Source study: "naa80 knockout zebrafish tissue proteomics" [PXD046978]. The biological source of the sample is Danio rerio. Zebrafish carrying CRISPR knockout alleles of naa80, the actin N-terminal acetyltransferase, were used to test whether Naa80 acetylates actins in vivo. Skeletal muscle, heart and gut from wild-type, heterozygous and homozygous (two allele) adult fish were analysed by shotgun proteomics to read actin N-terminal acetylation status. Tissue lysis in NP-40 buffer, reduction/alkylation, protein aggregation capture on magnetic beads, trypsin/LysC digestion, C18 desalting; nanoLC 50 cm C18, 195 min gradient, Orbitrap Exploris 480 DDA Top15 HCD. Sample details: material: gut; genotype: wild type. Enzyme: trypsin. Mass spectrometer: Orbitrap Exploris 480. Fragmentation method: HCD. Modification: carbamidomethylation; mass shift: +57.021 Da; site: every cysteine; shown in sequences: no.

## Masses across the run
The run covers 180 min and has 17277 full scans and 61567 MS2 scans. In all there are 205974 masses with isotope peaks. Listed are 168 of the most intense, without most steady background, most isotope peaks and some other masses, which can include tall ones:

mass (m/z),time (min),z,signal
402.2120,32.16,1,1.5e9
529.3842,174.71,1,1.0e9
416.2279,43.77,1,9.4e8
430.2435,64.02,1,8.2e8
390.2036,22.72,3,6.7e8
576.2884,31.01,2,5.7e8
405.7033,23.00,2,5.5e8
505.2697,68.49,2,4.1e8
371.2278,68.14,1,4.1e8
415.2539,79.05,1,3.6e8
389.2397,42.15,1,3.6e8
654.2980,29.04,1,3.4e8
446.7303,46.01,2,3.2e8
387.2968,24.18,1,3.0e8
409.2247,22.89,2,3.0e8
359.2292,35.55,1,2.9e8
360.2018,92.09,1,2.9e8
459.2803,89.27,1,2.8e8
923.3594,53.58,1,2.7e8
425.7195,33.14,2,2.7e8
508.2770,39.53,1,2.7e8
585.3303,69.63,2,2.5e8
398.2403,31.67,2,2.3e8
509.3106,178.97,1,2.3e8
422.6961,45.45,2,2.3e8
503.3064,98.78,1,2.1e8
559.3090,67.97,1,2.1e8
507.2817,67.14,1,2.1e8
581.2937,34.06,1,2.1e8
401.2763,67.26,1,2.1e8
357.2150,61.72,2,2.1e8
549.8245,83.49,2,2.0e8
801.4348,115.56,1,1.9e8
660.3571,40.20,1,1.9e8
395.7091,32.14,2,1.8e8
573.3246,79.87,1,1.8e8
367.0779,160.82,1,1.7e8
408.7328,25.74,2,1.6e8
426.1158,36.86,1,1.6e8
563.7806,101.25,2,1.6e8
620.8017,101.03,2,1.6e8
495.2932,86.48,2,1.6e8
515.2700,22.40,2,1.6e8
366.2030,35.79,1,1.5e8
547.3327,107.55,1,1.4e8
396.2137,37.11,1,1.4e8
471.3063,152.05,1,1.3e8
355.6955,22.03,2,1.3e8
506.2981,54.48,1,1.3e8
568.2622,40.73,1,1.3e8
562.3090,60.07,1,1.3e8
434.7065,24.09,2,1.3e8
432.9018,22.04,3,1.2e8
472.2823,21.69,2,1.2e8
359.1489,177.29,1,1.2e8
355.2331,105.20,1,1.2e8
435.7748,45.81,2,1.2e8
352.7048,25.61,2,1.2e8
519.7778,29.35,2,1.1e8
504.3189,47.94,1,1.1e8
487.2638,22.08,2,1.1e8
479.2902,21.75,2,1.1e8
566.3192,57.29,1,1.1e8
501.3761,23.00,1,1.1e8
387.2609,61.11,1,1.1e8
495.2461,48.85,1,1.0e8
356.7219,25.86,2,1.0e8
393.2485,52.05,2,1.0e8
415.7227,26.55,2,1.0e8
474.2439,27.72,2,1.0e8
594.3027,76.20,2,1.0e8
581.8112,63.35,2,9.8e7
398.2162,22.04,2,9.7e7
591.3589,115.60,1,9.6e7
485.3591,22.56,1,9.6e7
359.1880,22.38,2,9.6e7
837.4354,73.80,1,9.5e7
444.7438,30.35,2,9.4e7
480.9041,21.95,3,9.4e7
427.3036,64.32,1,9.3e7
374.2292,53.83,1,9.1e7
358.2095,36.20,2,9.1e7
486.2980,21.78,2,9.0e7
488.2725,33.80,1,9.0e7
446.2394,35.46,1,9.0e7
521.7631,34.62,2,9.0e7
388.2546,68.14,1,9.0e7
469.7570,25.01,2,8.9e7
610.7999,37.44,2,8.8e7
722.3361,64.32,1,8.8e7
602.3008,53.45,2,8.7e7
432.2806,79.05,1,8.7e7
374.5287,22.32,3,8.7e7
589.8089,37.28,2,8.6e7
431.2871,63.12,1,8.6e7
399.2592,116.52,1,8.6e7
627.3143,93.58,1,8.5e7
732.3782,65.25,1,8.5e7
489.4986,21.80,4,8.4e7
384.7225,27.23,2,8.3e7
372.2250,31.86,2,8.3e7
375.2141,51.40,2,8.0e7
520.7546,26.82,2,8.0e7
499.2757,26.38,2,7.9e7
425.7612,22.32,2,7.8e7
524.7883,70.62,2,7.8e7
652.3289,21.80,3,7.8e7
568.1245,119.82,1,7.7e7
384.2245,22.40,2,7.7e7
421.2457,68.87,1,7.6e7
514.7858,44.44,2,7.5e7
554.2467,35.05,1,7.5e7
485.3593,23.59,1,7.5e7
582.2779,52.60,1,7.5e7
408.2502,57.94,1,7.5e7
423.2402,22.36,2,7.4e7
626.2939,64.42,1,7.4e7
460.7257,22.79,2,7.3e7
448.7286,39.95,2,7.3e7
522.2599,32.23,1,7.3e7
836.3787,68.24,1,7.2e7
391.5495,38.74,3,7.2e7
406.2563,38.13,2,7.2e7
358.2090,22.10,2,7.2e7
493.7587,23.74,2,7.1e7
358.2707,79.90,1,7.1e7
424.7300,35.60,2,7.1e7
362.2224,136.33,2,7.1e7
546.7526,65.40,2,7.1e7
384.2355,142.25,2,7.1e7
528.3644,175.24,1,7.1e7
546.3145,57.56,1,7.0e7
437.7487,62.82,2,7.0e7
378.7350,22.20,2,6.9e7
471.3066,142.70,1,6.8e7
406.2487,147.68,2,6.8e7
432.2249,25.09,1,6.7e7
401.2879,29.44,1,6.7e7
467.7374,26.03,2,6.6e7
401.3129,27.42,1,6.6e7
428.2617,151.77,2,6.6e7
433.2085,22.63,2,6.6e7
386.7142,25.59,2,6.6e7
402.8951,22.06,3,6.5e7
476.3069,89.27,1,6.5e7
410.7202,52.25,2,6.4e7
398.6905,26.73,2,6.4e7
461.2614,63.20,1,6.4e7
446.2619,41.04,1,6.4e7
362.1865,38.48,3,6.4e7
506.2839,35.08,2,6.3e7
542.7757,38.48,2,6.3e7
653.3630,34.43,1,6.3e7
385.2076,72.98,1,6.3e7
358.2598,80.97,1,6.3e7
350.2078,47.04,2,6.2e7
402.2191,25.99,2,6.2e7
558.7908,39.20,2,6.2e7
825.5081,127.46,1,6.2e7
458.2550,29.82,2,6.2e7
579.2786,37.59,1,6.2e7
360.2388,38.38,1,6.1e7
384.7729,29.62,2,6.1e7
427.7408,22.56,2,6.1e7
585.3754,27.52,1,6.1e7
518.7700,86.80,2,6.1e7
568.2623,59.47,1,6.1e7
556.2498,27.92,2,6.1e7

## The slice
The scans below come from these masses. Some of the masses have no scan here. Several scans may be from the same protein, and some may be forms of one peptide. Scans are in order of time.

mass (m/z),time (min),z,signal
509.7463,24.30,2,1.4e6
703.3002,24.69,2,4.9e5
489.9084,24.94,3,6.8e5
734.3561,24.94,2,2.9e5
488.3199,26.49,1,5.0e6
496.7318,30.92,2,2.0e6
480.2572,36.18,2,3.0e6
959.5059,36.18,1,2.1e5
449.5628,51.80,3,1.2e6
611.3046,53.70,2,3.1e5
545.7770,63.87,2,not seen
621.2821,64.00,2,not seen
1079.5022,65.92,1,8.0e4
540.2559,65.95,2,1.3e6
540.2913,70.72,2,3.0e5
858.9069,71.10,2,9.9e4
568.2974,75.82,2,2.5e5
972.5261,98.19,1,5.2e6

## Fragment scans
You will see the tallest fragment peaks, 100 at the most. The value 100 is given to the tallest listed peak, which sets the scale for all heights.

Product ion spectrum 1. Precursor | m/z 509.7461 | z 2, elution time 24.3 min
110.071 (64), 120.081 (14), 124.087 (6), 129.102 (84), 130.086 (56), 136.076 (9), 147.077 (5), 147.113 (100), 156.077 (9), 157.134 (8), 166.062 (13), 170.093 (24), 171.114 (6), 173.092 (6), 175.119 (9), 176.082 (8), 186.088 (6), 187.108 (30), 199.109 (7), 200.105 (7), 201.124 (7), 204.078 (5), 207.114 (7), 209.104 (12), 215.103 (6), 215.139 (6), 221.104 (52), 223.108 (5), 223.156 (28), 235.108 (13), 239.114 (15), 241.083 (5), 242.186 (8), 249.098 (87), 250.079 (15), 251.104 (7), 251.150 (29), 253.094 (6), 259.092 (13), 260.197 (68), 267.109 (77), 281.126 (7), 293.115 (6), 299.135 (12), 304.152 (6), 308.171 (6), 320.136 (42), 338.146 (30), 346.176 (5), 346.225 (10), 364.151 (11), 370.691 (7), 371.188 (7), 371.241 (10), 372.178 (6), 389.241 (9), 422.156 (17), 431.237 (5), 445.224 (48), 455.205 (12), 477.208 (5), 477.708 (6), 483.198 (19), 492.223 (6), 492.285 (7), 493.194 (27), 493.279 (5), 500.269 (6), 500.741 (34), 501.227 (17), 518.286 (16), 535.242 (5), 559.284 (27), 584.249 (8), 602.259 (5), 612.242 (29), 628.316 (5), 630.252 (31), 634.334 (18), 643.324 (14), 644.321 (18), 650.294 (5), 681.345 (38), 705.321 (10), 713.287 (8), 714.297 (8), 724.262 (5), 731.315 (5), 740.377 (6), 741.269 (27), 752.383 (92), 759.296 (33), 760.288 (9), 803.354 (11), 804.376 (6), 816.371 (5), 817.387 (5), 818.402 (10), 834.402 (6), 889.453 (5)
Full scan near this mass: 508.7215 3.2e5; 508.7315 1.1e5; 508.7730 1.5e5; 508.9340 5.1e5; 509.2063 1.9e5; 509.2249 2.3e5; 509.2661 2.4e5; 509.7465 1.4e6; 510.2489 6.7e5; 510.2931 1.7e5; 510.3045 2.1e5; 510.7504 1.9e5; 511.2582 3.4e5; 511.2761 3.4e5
Plausible peptides:
  EHAYEEIK	near certain
Fragment ions: y1 = 147.11 | y2 = 260.20 | y3 = 389.24 | y4 = 518.29 | y5 = 681.35 | y6 = 752.38 | y7 2+ = 445.22 | b2 = 267.11 | b3 = 338.15 | b5 = 630.25 | b6 = 759.30 | y1-H2O = 129.10 | y1-NH3 = 130.09 | y2-H2O = 242.19 | y4-H2O = 500.27 | b2-H2O = 249.10 | b3-H2O = 320.14 | b4-H2O = 483.20 | b5-H2O = 612.24 | a2 = 239.11 | a5 = 602.26 | parent-H2O 2+ = 500.74 | int AY-CO = 207.11 | int HA = 209.10 | int AY = 235.11 | int EE-H2O = 241.08 | int EE = 259.09 | int YE = 293.12 | int AYE = 364.15 | int EEI = 372.18 | int YEE = 422.16 | int AYEE = 493.19 | int YEEI = 535.24 | H immonium = 110.07 | Y immonium = 136.08

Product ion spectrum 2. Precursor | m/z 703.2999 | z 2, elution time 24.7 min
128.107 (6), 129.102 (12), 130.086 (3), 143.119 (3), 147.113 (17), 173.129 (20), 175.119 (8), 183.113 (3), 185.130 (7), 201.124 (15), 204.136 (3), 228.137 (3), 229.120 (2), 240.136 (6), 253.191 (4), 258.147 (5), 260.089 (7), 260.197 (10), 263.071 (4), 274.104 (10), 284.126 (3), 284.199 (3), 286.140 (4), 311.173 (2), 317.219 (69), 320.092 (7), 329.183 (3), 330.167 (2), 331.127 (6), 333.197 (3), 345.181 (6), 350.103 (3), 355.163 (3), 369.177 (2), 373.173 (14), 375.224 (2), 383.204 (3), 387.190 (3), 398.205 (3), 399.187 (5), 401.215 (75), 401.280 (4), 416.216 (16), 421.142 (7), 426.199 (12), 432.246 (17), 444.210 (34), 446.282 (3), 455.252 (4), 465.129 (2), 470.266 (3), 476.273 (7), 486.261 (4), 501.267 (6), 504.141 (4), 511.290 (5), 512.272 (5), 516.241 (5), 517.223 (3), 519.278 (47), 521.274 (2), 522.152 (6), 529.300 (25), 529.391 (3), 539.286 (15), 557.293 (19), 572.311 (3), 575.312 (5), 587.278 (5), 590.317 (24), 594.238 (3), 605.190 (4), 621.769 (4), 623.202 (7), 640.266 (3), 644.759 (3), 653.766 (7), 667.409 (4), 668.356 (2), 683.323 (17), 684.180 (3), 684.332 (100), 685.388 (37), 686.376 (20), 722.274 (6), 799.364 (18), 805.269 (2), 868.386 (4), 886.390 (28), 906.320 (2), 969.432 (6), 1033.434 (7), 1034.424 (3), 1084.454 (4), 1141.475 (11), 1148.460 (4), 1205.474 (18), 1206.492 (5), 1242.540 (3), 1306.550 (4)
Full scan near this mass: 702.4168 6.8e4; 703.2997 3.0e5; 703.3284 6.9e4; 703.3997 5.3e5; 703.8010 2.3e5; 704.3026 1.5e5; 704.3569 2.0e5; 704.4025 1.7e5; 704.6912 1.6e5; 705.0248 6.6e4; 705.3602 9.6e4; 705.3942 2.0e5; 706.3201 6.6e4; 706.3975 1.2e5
Plausible peptides:
  VTGDM[Oxidation]SDPADPER	near certain
Fragment ions: y1 = 175.12 | y3 = 401.22 | y4 = 516.24 | y5 = 587.28 | y6 = 684.33 | y7 = 799.36 | y8 = 886.39 | y9 = 1033.43 | y9 2+ = 517.22 | y10 = 1148.46 | y11 = 1205.47 | y12 2+ = 653.77 | b2 = 201.12 | b3 = 258.15 | b4 = 373.17 | b7 = 722.27 | y3-H2O = 383.20 | y8-H2O = 868.39 | y9-CH4SO = 969.43 | y10-CH4SO = 1084.45 | y11-CH4SO = 1141.48 | y11-H2O 2+ = 594.24 | y12-CH4SO 2+ = 621.77 | y12-H2O 2+ = 644.76 | b2-H2O = 183.11 | b3-H2O = 240.14 | b4-H2O = 355.16 | a2 = 173.13 | a4 = 345.18 | int TGD = 274.10 | int DPA = 284.13 | int GDM[Oxidation] = 320.09 | int DM[Oxidation]S = 350.10 | int TGDM[Oxidation] = 421.14 | int DM[Oxidation]SD = 465.13

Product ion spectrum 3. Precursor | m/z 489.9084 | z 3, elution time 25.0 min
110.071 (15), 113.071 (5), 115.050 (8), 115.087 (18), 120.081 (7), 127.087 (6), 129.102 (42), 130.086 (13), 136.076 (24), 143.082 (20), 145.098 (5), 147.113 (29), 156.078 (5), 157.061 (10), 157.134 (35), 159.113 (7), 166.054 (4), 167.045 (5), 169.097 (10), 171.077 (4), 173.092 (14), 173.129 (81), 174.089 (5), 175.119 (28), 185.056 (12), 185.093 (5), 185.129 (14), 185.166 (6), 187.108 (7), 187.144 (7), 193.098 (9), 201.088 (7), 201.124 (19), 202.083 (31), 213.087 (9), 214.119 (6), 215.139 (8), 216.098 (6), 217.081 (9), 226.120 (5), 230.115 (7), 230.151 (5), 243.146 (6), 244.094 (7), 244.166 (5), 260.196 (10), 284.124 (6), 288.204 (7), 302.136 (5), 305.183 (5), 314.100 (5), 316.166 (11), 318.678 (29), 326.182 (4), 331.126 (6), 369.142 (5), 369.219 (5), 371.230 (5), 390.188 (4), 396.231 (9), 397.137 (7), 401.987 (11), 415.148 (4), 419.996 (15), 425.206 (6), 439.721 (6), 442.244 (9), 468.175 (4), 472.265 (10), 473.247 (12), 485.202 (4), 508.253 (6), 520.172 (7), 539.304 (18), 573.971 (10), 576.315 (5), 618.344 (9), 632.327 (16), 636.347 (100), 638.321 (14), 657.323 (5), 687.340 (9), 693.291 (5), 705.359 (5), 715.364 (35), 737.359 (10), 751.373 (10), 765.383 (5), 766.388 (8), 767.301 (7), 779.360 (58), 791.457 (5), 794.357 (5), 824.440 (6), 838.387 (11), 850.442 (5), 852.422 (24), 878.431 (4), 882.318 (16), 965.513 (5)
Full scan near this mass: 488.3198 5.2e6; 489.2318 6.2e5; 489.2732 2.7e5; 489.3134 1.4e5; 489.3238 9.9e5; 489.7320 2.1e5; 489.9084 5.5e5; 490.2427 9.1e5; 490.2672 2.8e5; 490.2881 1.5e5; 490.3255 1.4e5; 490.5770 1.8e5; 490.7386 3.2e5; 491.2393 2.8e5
Plausible peptides:
  SNETAITDPPHGTK	near certain
Fragment ions: y1 = 147.11 | y3 = 305.18 | y4 = 442.24 | y6 = 636.35 | y6 2+ = 318.68 | y7 = 751.37 | y8 = 852.42 | y9 = 965.51 | b2 = 202.08 | b3 = 331.13 | y1-H2O = 129.10 | y1-NH3 = 130.09 | y2-H2O = 230.15 | y6-H2O = 618.34 | b2-NH3 = 185.06 | b3-NH3 = 314.10 | b4-NH3 = 415.15 | b5-H2O = 485.20 | a2 = 174.09 | int ETA-H2O = 284.12 | int ETA = 302.14 | H immonium = 110.07

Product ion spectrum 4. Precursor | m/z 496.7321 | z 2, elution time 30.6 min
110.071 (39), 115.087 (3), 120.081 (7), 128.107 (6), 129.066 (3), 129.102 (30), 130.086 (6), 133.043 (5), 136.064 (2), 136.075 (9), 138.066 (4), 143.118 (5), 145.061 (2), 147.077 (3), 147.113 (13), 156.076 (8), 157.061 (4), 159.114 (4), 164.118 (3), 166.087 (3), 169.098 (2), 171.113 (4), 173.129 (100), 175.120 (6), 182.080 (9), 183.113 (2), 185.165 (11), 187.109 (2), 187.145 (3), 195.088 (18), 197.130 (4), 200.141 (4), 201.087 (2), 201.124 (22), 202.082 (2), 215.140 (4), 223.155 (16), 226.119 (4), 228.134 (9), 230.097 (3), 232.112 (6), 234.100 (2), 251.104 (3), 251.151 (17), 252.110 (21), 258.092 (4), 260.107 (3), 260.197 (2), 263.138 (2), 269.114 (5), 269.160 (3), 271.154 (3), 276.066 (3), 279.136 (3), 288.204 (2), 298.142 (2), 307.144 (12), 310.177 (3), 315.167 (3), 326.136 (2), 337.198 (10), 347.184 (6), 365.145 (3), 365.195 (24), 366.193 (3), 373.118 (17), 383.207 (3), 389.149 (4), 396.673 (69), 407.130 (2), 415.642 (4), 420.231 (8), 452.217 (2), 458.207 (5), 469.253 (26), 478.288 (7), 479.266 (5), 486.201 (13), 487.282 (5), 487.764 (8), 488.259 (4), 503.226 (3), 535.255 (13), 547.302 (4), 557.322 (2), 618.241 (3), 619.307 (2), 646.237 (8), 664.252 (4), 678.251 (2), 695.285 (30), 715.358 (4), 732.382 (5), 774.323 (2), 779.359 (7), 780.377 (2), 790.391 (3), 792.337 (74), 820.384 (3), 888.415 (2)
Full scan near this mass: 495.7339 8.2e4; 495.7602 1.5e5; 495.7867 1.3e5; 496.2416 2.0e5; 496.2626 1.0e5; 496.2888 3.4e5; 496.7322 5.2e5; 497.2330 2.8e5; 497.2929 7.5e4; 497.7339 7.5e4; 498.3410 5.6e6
Plausible peptides:
  TVPCDLCK	near certain
Fragment ions: y1 = 147.11 | y2 = 307.14 | y3 = 420.23 | y4 = 535.26 | y5 = 695.29 | y6 = 792.34 | y6 2+ = 396.67 | b2 = 201.12 | b4 = 458.21 | y1-H2O = 129.10 | y1-NH3 = 130.09 | y6-H2O = 774.32 | b2-H2O = 183.11 | a2 = 173.13 | int VP = 197.13 | int PC-CO = 230.10 | int PC = 258.09 | int CD = 276.07 | int PCD = 373.12 | int CDL = 389.15 | int PCDL = 486.20 | int PCDLC = 646.24 | C(cam) immonium = 133.04

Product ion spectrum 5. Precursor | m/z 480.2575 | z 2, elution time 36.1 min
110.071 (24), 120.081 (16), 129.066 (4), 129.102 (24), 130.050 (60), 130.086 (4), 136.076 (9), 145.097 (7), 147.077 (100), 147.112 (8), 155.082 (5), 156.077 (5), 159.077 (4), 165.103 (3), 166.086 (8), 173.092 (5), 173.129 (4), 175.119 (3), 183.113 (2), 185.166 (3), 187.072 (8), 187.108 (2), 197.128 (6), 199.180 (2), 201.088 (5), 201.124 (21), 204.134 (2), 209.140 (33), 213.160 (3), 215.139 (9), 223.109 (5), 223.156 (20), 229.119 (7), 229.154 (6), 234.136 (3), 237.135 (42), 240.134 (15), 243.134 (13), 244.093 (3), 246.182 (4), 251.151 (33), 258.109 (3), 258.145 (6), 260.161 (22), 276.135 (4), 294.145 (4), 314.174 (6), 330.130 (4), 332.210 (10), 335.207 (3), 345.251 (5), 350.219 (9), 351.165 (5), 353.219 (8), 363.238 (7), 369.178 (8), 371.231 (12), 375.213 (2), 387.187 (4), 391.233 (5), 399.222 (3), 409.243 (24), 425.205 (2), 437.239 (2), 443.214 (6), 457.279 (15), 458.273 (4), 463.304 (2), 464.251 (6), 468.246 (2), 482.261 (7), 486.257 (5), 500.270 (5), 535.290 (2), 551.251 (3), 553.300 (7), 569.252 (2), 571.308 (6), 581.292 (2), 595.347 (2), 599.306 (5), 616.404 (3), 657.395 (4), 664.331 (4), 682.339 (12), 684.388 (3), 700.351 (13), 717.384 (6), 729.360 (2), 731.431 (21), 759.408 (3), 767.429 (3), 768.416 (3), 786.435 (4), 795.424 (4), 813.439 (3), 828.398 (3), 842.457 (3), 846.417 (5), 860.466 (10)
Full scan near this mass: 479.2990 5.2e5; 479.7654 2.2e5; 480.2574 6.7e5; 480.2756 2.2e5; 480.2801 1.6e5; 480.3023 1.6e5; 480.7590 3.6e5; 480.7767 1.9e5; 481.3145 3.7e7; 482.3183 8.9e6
Plausible peptides:
  EKIEAELQ	near certain
Fragment ions: y1 = 147.08 | y2 = 260.16 | b2 = 258.15 | b3 = 371.23 | b4 = 500.27 | b5 = 571.31 | b6 = 700.35 | b7 = 813.44 | y1-H2O = 129.07 | y1-NH3 = 130.05 | y2-NH3 = 243.13 | y4-NH3 = 443.21 | b2-H2O = 240.13 | b3-H2O = 353.22 | b4-H2O = 482.26 | b5-H2O = 553.30 | b6-H2O = 682.34 | b7-H2O = 795.42 | int IEA = 314.17 | int EAE = 330.13

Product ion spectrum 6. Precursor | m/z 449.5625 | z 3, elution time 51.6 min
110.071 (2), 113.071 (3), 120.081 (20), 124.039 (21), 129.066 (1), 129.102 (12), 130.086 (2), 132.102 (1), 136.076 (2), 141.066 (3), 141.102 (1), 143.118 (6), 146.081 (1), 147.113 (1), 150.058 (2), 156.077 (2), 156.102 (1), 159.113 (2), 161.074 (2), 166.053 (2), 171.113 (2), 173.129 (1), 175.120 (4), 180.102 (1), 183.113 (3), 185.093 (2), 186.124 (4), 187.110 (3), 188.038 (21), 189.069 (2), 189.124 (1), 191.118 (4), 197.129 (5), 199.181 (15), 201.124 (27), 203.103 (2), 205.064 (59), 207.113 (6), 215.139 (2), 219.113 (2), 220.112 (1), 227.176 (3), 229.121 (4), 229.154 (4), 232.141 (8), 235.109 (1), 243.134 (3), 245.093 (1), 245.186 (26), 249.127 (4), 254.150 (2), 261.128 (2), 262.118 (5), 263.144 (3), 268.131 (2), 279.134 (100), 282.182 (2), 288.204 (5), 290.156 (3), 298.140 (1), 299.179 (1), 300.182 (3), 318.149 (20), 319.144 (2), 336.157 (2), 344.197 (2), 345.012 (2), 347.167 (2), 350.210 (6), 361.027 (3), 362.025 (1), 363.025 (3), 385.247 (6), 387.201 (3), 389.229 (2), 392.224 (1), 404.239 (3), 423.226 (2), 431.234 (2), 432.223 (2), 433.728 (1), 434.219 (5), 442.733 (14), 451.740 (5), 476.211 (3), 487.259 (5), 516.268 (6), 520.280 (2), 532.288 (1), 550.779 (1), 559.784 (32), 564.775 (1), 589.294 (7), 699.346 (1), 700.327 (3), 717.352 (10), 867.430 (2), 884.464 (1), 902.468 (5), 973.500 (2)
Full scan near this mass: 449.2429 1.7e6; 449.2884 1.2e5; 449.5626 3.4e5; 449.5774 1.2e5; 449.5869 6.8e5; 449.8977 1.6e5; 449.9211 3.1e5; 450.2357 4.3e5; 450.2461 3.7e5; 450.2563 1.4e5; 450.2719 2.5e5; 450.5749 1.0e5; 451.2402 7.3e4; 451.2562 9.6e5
Plausible peptides:
  DLSFPTERPER	toss-up
Fragment ions: y1 = 175.12 | y7 = 884.46 | y7 2+ = 442.73 | y8 2+ = 516.27 | y9 2+ = 559.78 | b2 = 229.12 | y7-NH3 = 867.43 | y7-H2O 2+ = 433.73 | y7-NH3 2+ = 434.22 | y9-H2O 2+ = 550.78 | b3-H2O = 298.14 | a2 = 201.12 | F immonium = 120.08

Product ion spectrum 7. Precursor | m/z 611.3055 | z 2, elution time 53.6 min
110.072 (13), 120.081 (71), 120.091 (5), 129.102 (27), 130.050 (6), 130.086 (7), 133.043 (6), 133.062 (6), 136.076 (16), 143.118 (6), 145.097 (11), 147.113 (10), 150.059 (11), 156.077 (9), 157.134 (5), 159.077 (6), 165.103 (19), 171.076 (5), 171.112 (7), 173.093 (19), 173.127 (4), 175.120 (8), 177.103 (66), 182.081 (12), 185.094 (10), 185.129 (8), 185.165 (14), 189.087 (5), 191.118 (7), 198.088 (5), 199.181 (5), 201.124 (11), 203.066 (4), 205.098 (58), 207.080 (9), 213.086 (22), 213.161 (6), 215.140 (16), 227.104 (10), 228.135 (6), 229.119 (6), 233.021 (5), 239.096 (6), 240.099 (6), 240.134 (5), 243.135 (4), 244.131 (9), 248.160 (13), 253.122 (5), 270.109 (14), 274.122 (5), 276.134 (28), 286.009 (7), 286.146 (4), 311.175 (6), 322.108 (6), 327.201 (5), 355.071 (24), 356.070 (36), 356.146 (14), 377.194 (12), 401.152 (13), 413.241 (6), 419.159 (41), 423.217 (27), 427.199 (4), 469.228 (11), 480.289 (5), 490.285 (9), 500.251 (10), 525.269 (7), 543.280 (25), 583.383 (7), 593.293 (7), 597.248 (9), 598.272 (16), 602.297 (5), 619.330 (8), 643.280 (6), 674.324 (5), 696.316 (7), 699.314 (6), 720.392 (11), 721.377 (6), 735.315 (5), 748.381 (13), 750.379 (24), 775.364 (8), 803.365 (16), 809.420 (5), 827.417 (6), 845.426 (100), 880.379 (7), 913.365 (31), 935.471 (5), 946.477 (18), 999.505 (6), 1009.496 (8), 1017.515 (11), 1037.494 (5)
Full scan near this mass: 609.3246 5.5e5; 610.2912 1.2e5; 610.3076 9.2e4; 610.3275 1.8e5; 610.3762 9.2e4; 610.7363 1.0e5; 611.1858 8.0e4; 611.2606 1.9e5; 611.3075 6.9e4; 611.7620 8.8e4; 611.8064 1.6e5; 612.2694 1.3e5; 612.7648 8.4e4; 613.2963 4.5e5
Plausible peptides:
  GFATPEEIETK	near certain
Fragment ions: y1 = 147.11 | y2 = 248.16 | y4 = 490.29 | y5 = 619.33 | y6 = 748.38 | y7 = 845.43 | y7 2+ = 423.22 | y8 = 946.48 | y9 = 1017.52 | b2 = 205.10 | b3 = 276.13 | y1-H2O = 129.10 | y1-NH3 = 130.09 | y7-H2O = 827.42 | y9-H2O = 999.51 | y9-H2O 2+ = 500.25 | a2 = 177.10 | parent-H2O 2+ = 602.30 | int PEE = 356.15 | int PEEI = 469.23 | int PEEIE = 598.27 | F immonium = 120.08

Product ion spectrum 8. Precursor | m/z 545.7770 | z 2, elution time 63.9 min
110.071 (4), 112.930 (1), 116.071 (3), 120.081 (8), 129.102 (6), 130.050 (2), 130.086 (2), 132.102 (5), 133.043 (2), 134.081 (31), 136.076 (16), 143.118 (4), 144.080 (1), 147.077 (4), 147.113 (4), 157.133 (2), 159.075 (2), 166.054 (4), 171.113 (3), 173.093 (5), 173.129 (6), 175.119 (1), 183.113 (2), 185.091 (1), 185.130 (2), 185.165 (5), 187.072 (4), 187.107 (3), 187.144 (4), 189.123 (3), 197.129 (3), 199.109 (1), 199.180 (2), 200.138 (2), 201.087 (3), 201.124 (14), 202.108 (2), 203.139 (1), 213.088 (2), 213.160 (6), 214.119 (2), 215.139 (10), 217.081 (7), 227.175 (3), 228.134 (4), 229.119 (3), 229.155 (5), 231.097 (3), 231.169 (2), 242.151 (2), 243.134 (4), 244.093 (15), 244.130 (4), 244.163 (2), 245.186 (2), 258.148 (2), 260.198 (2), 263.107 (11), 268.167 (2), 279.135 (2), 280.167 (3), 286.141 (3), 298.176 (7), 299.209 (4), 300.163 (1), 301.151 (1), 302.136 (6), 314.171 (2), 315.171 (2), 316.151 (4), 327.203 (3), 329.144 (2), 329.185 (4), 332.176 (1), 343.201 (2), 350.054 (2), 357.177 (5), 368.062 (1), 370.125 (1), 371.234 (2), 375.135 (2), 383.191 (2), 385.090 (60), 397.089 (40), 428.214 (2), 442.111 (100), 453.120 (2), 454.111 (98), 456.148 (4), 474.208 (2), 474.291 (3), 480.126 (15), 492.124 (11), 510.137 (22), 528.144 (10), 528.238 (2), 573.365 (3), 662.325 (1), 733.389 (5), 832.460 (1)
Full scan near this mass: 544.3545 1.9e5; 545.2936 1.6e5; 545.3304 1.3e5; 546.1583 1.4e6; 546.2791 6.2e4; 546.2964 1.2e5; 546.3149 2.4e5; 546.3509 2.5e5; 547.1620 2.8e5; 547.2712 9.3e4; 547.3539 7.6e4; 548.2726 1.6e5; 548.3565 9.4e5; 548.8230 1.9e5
Plausible peptides:
  EEVCVDVLK	likely
Fragment ions: y1 = 147.11 | y2 = 260.20 | y4 = 474.29 | y5 = 573.37 | y6 = 733.39 | y7 = 832.46 | y1-H2O = 129.10 | y1-NH3 = 130.09 | a2 = 231.10 | C(cam) immonium = 133.04

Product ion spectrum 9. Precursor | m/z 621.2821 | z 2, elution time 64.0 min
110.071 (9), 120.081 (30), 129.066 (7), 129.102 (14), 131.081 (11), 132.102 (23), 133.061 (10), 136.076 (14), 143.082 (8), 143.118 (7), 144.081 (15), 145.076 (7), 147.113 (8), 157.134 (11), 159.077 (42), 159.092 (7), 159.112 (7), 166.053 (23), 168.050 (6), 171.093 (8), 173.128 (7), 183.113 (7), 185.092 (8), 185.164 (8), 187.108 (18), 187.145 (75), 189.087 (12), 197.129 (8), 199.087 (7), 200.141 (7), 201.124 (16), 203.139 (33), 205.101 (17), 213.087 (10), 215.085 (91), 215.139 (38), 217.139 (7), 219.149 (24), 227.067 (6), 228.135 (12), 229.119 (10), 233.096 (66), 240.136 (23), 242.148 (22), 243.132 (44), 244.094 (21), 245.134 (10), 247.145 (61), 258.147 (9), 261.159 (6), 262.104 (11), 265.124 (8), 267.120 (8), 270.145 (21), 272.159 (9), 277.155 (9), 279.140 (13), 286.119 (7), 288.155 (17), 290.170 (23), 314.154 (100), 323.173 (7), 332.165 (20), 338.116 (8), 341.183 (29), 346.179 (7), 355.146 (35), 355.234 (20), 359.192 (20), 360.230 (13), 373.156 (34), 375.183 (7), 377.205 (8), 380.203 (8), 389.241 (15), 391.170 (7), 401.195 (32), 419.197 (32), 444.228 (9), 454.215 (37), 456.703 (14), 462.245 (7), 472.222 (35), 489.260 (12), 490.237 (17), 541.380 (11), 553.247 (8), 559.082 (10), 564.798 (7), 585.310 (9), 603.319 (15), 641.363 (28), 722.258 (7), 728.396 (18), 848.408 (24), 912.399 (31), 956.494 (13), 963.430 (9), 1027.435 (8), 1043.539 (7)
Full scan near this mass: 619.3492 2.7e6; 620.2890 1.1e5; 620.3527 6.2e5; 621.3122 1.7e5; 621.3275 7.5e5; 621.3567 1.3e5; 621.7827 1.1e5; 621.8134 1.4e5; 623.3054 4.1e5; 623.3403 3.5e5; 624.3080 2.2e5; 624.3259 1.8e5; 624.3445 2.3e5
Plausible peptides:
  TLDPDFVCM[Oxidation]K	toss-up
Fragment ions: y1 = 147.11 | y4 = 553.25 | y7 = 912.40 | y7 2+ = 456.70 | y8 = 1027.44 | b2 = 215.14 | y1-H2O = 129.10 | y8-CH4SO = 963.43 | b2-H2O = 197.13 | a2 = 187.15 | F immonium = 120.08

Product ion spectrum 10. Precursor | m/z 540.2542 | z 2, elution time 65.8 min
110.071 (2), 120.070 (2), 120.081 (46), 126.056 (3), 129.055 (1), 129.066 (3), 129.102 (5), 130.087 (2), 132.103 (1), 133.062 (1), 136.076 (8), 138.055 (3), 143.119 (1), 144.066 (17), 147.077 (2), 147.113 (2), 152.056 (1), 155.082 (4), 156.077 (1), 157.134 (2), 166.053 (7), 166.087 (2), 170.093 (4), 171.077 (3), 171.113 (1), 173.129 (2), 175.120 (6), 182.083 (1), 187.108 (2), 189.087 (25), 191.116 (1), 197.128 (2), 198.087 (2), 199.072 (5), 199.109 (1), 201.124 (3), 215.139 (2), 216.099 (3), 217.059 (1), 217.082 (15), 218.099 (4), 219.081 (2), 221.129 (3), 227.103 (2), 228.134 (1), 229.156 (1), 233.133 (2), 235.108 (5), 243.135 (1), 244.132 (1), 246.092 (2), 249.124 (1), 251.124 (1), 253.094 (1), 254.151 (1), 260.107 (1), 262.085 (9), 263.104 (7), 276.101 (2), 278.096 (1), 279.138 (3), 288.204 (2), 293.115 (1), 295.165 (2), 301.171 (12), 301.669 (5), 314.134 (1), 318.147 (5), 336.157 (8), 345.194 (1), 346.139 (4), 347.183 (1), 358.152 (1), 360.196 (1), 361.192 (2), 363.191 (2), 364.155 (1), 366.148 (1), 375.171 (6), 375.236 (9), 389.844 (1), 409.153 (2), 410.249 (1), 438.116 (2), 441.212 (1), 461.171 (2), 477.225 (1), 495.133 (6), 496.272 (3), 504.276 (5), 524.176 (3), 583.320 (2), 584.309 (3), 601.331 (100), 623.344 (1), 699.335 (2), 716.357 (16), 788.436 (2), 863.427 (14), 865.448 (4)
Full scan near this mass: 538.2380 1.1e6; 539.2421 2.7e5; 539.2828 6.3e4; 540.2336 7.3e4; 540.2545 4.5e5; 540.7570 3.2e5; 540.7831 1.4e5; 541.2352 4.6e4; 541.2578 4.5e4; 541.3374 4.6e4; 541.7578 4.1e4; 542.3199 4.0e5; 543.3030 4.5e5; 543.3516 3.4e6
Plausible peptides:
  DTFDPESIR	near certain
Fragment ions: y1 = 175.12 | y2 = 288.20 | y3 = 375.24 | y4 = 504.28 | y5 = 601.33 | y5 2+ = 301.17 | y6 = 716.36 | y7 = 863.43 | b2 = 217.08 | b3 = 364.16 | y4-NH3 2+ = 244.13 | y5-H2O = 583.32 | y5-NH3 = 584.31 | y6-NH3 = 699.34 | b2-H2O = 199.07 | b3-H2O = 346.14 | b4-H2O = 461.17 | a2 = 189.09 | a3 = 336.16 | int SI-CO = 173.13 | int PE-CO = 199.11 | int SI = 201.12 | int TF-CO = 221.13 | int PE = 227.10 | int FD-CO = 235.11 | int TF = 249.12 | int FD = 263.10 | int PES = 314.13 | F immonium = 120.08

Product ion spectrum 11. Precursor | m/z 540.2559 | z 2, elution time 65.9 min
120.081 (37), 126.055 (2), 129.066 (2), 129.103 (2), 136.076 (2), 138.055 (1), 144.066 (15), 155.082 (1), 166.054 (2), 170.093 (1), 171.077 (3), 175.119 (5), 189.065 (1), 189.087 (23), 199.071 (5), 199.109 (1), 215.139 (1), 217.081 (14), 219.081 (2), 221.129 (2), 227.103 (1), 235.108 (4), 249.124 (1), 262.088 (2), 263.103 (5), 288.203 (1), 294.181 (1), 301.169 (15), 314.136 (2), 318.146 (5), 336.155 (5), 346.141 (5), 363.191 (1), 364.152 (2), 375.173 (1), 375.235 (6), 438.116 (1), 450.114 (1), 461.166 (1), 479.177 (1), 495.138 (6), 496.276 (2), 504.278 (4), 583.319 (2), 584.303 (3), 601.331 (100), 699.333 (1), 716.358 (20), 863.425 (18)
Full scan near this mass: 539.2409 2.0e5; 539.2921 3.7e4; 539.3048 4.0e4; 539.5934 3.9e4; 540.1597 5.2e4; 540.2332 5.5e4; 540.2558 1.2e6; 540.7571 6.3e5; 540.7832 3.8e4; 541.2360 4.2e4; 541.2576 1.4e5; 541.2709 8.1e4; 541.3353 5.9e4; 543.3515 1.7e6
The same precursor as scan 10 and at about the same time. Recurring here: that scan's y1, y2, y3, y4, y5, y5 2+, y6 and y7.
Plausible peptides:
  DTFDPESIR	near certain
Fragment ions: y1 = 175.12 | y2 = 288.20 | y3 = 375.24 | y4 = 504.28 | y5 = 601.33 | y5 2+ = 301.17 | y6 = 716.36 | y7 = 863.43 | b2 = 217.08 | b3 = 364.15 | b4 = 479.18 | y5-H2O = 583.32 | y5-NH3 = 584.30 | y6-NH3 = 699.33 | b2-H2O = 199.07 | b3-H2O = 346.14 | b4-H2O = 461.17 | a2 = 189.09 | a3 = 336.16 | int PE-CO = 199.11 | int TF-CO = 221.13 | int PE = 227.10 | int FD-CO = 235.11 | int TF = 249.12 | int FD = 263.10 | int PES = 314.14 | F immonium = 120.08

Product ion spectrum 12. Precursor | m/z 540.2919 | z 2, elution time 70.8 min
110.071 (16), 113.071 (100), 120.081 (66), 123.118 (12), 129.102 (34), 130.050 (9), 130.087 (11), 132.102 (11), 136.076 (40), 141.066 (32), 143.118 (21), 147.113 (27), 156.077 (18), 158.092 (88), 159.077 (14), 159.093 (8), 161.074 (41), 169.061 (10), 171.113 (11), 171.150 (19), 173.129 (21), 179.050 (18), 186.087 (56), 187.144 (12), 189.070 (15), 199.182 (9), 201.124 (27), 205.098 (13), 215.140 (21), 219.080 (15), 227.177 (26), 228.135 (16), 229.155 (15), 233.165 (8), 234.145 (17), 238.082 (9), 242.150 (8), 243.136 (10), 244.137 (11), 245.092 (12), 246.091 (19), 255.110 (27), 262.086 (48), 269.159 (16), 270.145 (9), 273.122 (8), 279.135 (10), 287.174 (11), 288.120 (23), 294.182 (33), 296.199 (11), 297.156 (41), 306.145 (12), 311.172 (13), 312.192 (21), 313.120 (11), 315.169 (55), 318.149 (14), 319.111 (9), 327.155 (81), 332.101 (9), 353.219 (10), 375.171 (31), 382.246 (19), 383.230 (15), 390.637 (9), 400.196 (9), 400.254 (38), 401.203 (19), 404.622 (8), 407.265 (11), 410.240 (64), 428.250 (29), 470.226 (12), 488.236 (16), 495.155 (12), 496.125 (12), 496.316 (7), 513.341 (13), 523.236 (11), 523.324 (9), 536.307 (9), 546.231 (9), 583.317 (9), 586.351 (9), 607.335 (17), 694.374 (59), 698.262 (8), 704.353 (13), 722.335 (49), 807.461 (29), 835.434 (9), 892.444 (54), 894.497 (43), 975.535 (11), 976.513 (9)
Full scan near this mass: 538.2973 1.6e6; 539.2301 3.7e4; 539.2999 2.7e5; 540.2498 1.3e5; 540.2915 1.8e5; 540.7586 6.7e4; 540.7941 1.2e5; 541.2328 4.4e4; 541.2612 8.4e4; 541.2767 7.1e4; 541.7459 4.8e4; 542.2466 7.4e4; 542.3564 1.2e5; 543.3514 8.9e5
Plausible peptides:
  NASISAEIFK	near certain
Fragment ions: y1 = 147.11 | y2 = 294.18 | y3 = 407.27 | y4 = 536.31 | y5 = 607.34 | y6 = 694.37 | y7 = 807.46 | y8 = 894.50 | b2 = 186.09 | b3 = 273.12 | y1-H2O = 129.10 | y1-NH3 = 130.09 | b2-NH3 = 169.06 | b3-H2O = 255.11 | a2 = 158.09 | int SAE = 288.12 | int ISAE = 401.20 | F immonium = 120.08

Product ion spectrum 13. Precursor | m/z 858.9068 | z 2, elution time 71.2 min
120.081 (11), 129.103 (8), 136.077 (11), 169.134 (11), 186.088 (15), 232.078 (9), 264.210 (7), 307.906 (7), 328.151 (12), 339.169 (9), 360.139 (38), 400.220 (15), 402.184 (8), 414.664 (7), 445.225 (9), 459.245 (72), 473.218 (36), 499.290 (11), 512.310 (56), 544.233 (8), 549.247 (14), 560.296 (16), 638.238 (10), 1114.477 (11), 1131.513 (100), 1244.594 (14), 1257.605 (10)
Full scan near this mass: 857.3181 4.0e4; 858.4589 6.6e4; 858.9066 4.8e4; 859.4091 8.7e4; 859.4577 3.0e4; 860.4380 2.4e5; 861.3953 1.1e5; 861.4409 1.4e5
Plausible peptides:
  ACQLIPDEGLANQCK	very likely
Fragment ions: y4 = 549.25 | y10 = 1131.51 | y11 = 1244.59 | b2 = 232.08 | b3 = 360.14 | b4 = 473.22 | y1-H2O = 129.10 | y10-NH3 = 1114.48 | a4 = 445.23 | int AN = 186.09 | int CQL = 402.18

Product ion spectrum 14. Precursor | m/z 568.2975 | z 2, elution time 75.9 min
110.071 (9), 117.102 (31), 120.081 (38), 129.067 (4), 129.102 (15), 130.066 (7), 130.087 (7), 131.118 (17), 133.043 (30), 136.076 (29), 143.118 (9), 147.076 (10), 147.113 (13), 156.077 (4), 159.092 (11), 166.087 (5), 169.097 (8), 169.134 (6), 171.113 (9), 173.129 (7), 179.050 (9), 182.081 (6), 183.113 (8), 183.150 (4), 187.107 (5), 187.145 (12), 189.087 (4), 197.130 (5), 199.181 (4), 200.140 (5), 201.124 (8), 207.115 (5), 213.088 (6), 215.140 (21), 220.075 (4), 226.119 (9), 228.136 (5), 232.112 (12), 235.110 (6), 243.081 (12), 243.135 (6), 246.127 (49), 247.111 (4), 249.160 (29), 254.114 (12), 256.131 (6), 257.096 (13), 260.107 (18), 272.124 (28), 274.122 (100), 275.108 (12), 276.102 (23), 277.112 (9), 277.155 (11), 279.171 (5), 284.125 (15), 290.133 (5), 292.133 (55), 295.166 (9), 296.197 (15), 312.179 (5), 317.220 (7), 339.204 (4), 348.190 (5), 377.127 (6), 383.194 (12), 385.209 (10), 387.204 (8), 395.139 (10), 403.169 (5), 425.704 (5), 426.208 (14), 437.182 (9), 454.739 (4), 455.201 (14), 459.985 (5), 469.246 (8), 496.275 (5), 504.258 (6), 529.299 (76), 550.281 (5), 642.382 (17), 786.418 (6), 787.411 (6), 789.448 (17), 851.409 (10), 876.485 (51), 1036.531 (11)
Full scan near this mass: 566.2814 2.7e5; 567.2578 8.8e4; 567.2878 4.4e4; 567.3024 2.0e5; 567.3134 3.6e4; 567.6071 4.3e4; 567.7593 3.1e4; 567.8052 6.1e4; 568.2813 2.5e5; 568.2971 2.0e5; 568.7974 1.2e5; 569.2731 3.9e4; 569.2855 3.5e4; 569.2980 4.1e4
Plausible peptides:
  VCSFLPDAVK	very likely
Fragment ions: y1 = 147.11 | y3 = 317.22 | y5 = 529.30 | y6 = 642.38 | y7 = 789.45 | y8 = 876.49 | b2 = 260.11 | y1-H2O = 129.10 | y1-NH3 = 130.09 | a2 = 232.11 | int PDA = 284.13 | int SFL = 348.19 | int CSF-H2O = 377.13 | int PDAV = 383.19 | int CSF = 395.14 | F immonium = 120.08 | C(cam) immonium = 133.04

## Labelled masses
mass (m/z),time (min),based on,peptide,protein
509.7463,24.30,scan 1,EHAYEEIK,cmah
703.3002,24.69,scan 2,VTGDM[Oxidation]SDPADPER,hsd11b1lb
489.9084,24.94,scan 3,SNETAITDPPHGTK,cmah
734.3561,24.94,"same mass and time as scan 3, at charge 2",SNETAITDPPHGTK,cmah
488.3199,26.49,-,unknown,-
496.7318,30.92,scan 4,TVPCDLCK,psap
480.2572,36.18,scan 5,EKIEAELQ,ywhaba
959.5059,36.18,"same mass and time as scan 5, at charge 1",EKIEAELQ,ywhaba
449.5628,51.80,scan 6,DLSFPTERPER (only a guess),"cmah, if the peptide is right"
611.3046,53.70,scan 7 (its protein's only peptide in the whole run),GFATPEEIETK,slc43a1a (rests on one peptide)
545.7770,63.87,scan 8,EEVCVDVLK (uncertain),"nup107, if the peptide is right"
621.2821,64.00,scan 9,TLDPDFVCM[Oxidation]K (only a guess),"psap, if the peptide is right"
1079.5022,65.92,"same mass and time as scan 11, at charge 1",DTFDPESIR,hsd11b1lb
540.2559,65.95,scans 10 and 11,DTFDPESIR,hsd11b1lb
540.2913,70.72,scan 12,NASISAEIFK,cmah
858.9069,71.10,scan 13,ACQLIPDEGLANQCK,psap
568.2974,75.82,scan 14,VCSFLPDAVK,psap
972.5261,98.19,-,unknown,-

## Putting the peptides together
- Scans 1, 3 and 12: 3 peptides of Cytidine monophosphate-N-acetylneuraminic acid hydroxylase (cmah, Q6GML1). These scans cover residues 415-428, 444-453 and 509-516 of its 591 residues. Scan 6 may belong here too.
- Scans 2, 10 and 11: 2 peptides of Hydroxysteroid (11-beta) dehydrogenase 1-like b (hsd11b1lb, A0A2R8Q5R7). These scans cover residues 21-29 and 85-97 of its 281 residues.
- Scans 4, 13 and 14: 3 peptides of Prosaposin (psap, E7FCT1). These scans cover residues 58-65, 91-105 and 437-446 of its 522 residues. Scan 9 may belong here too.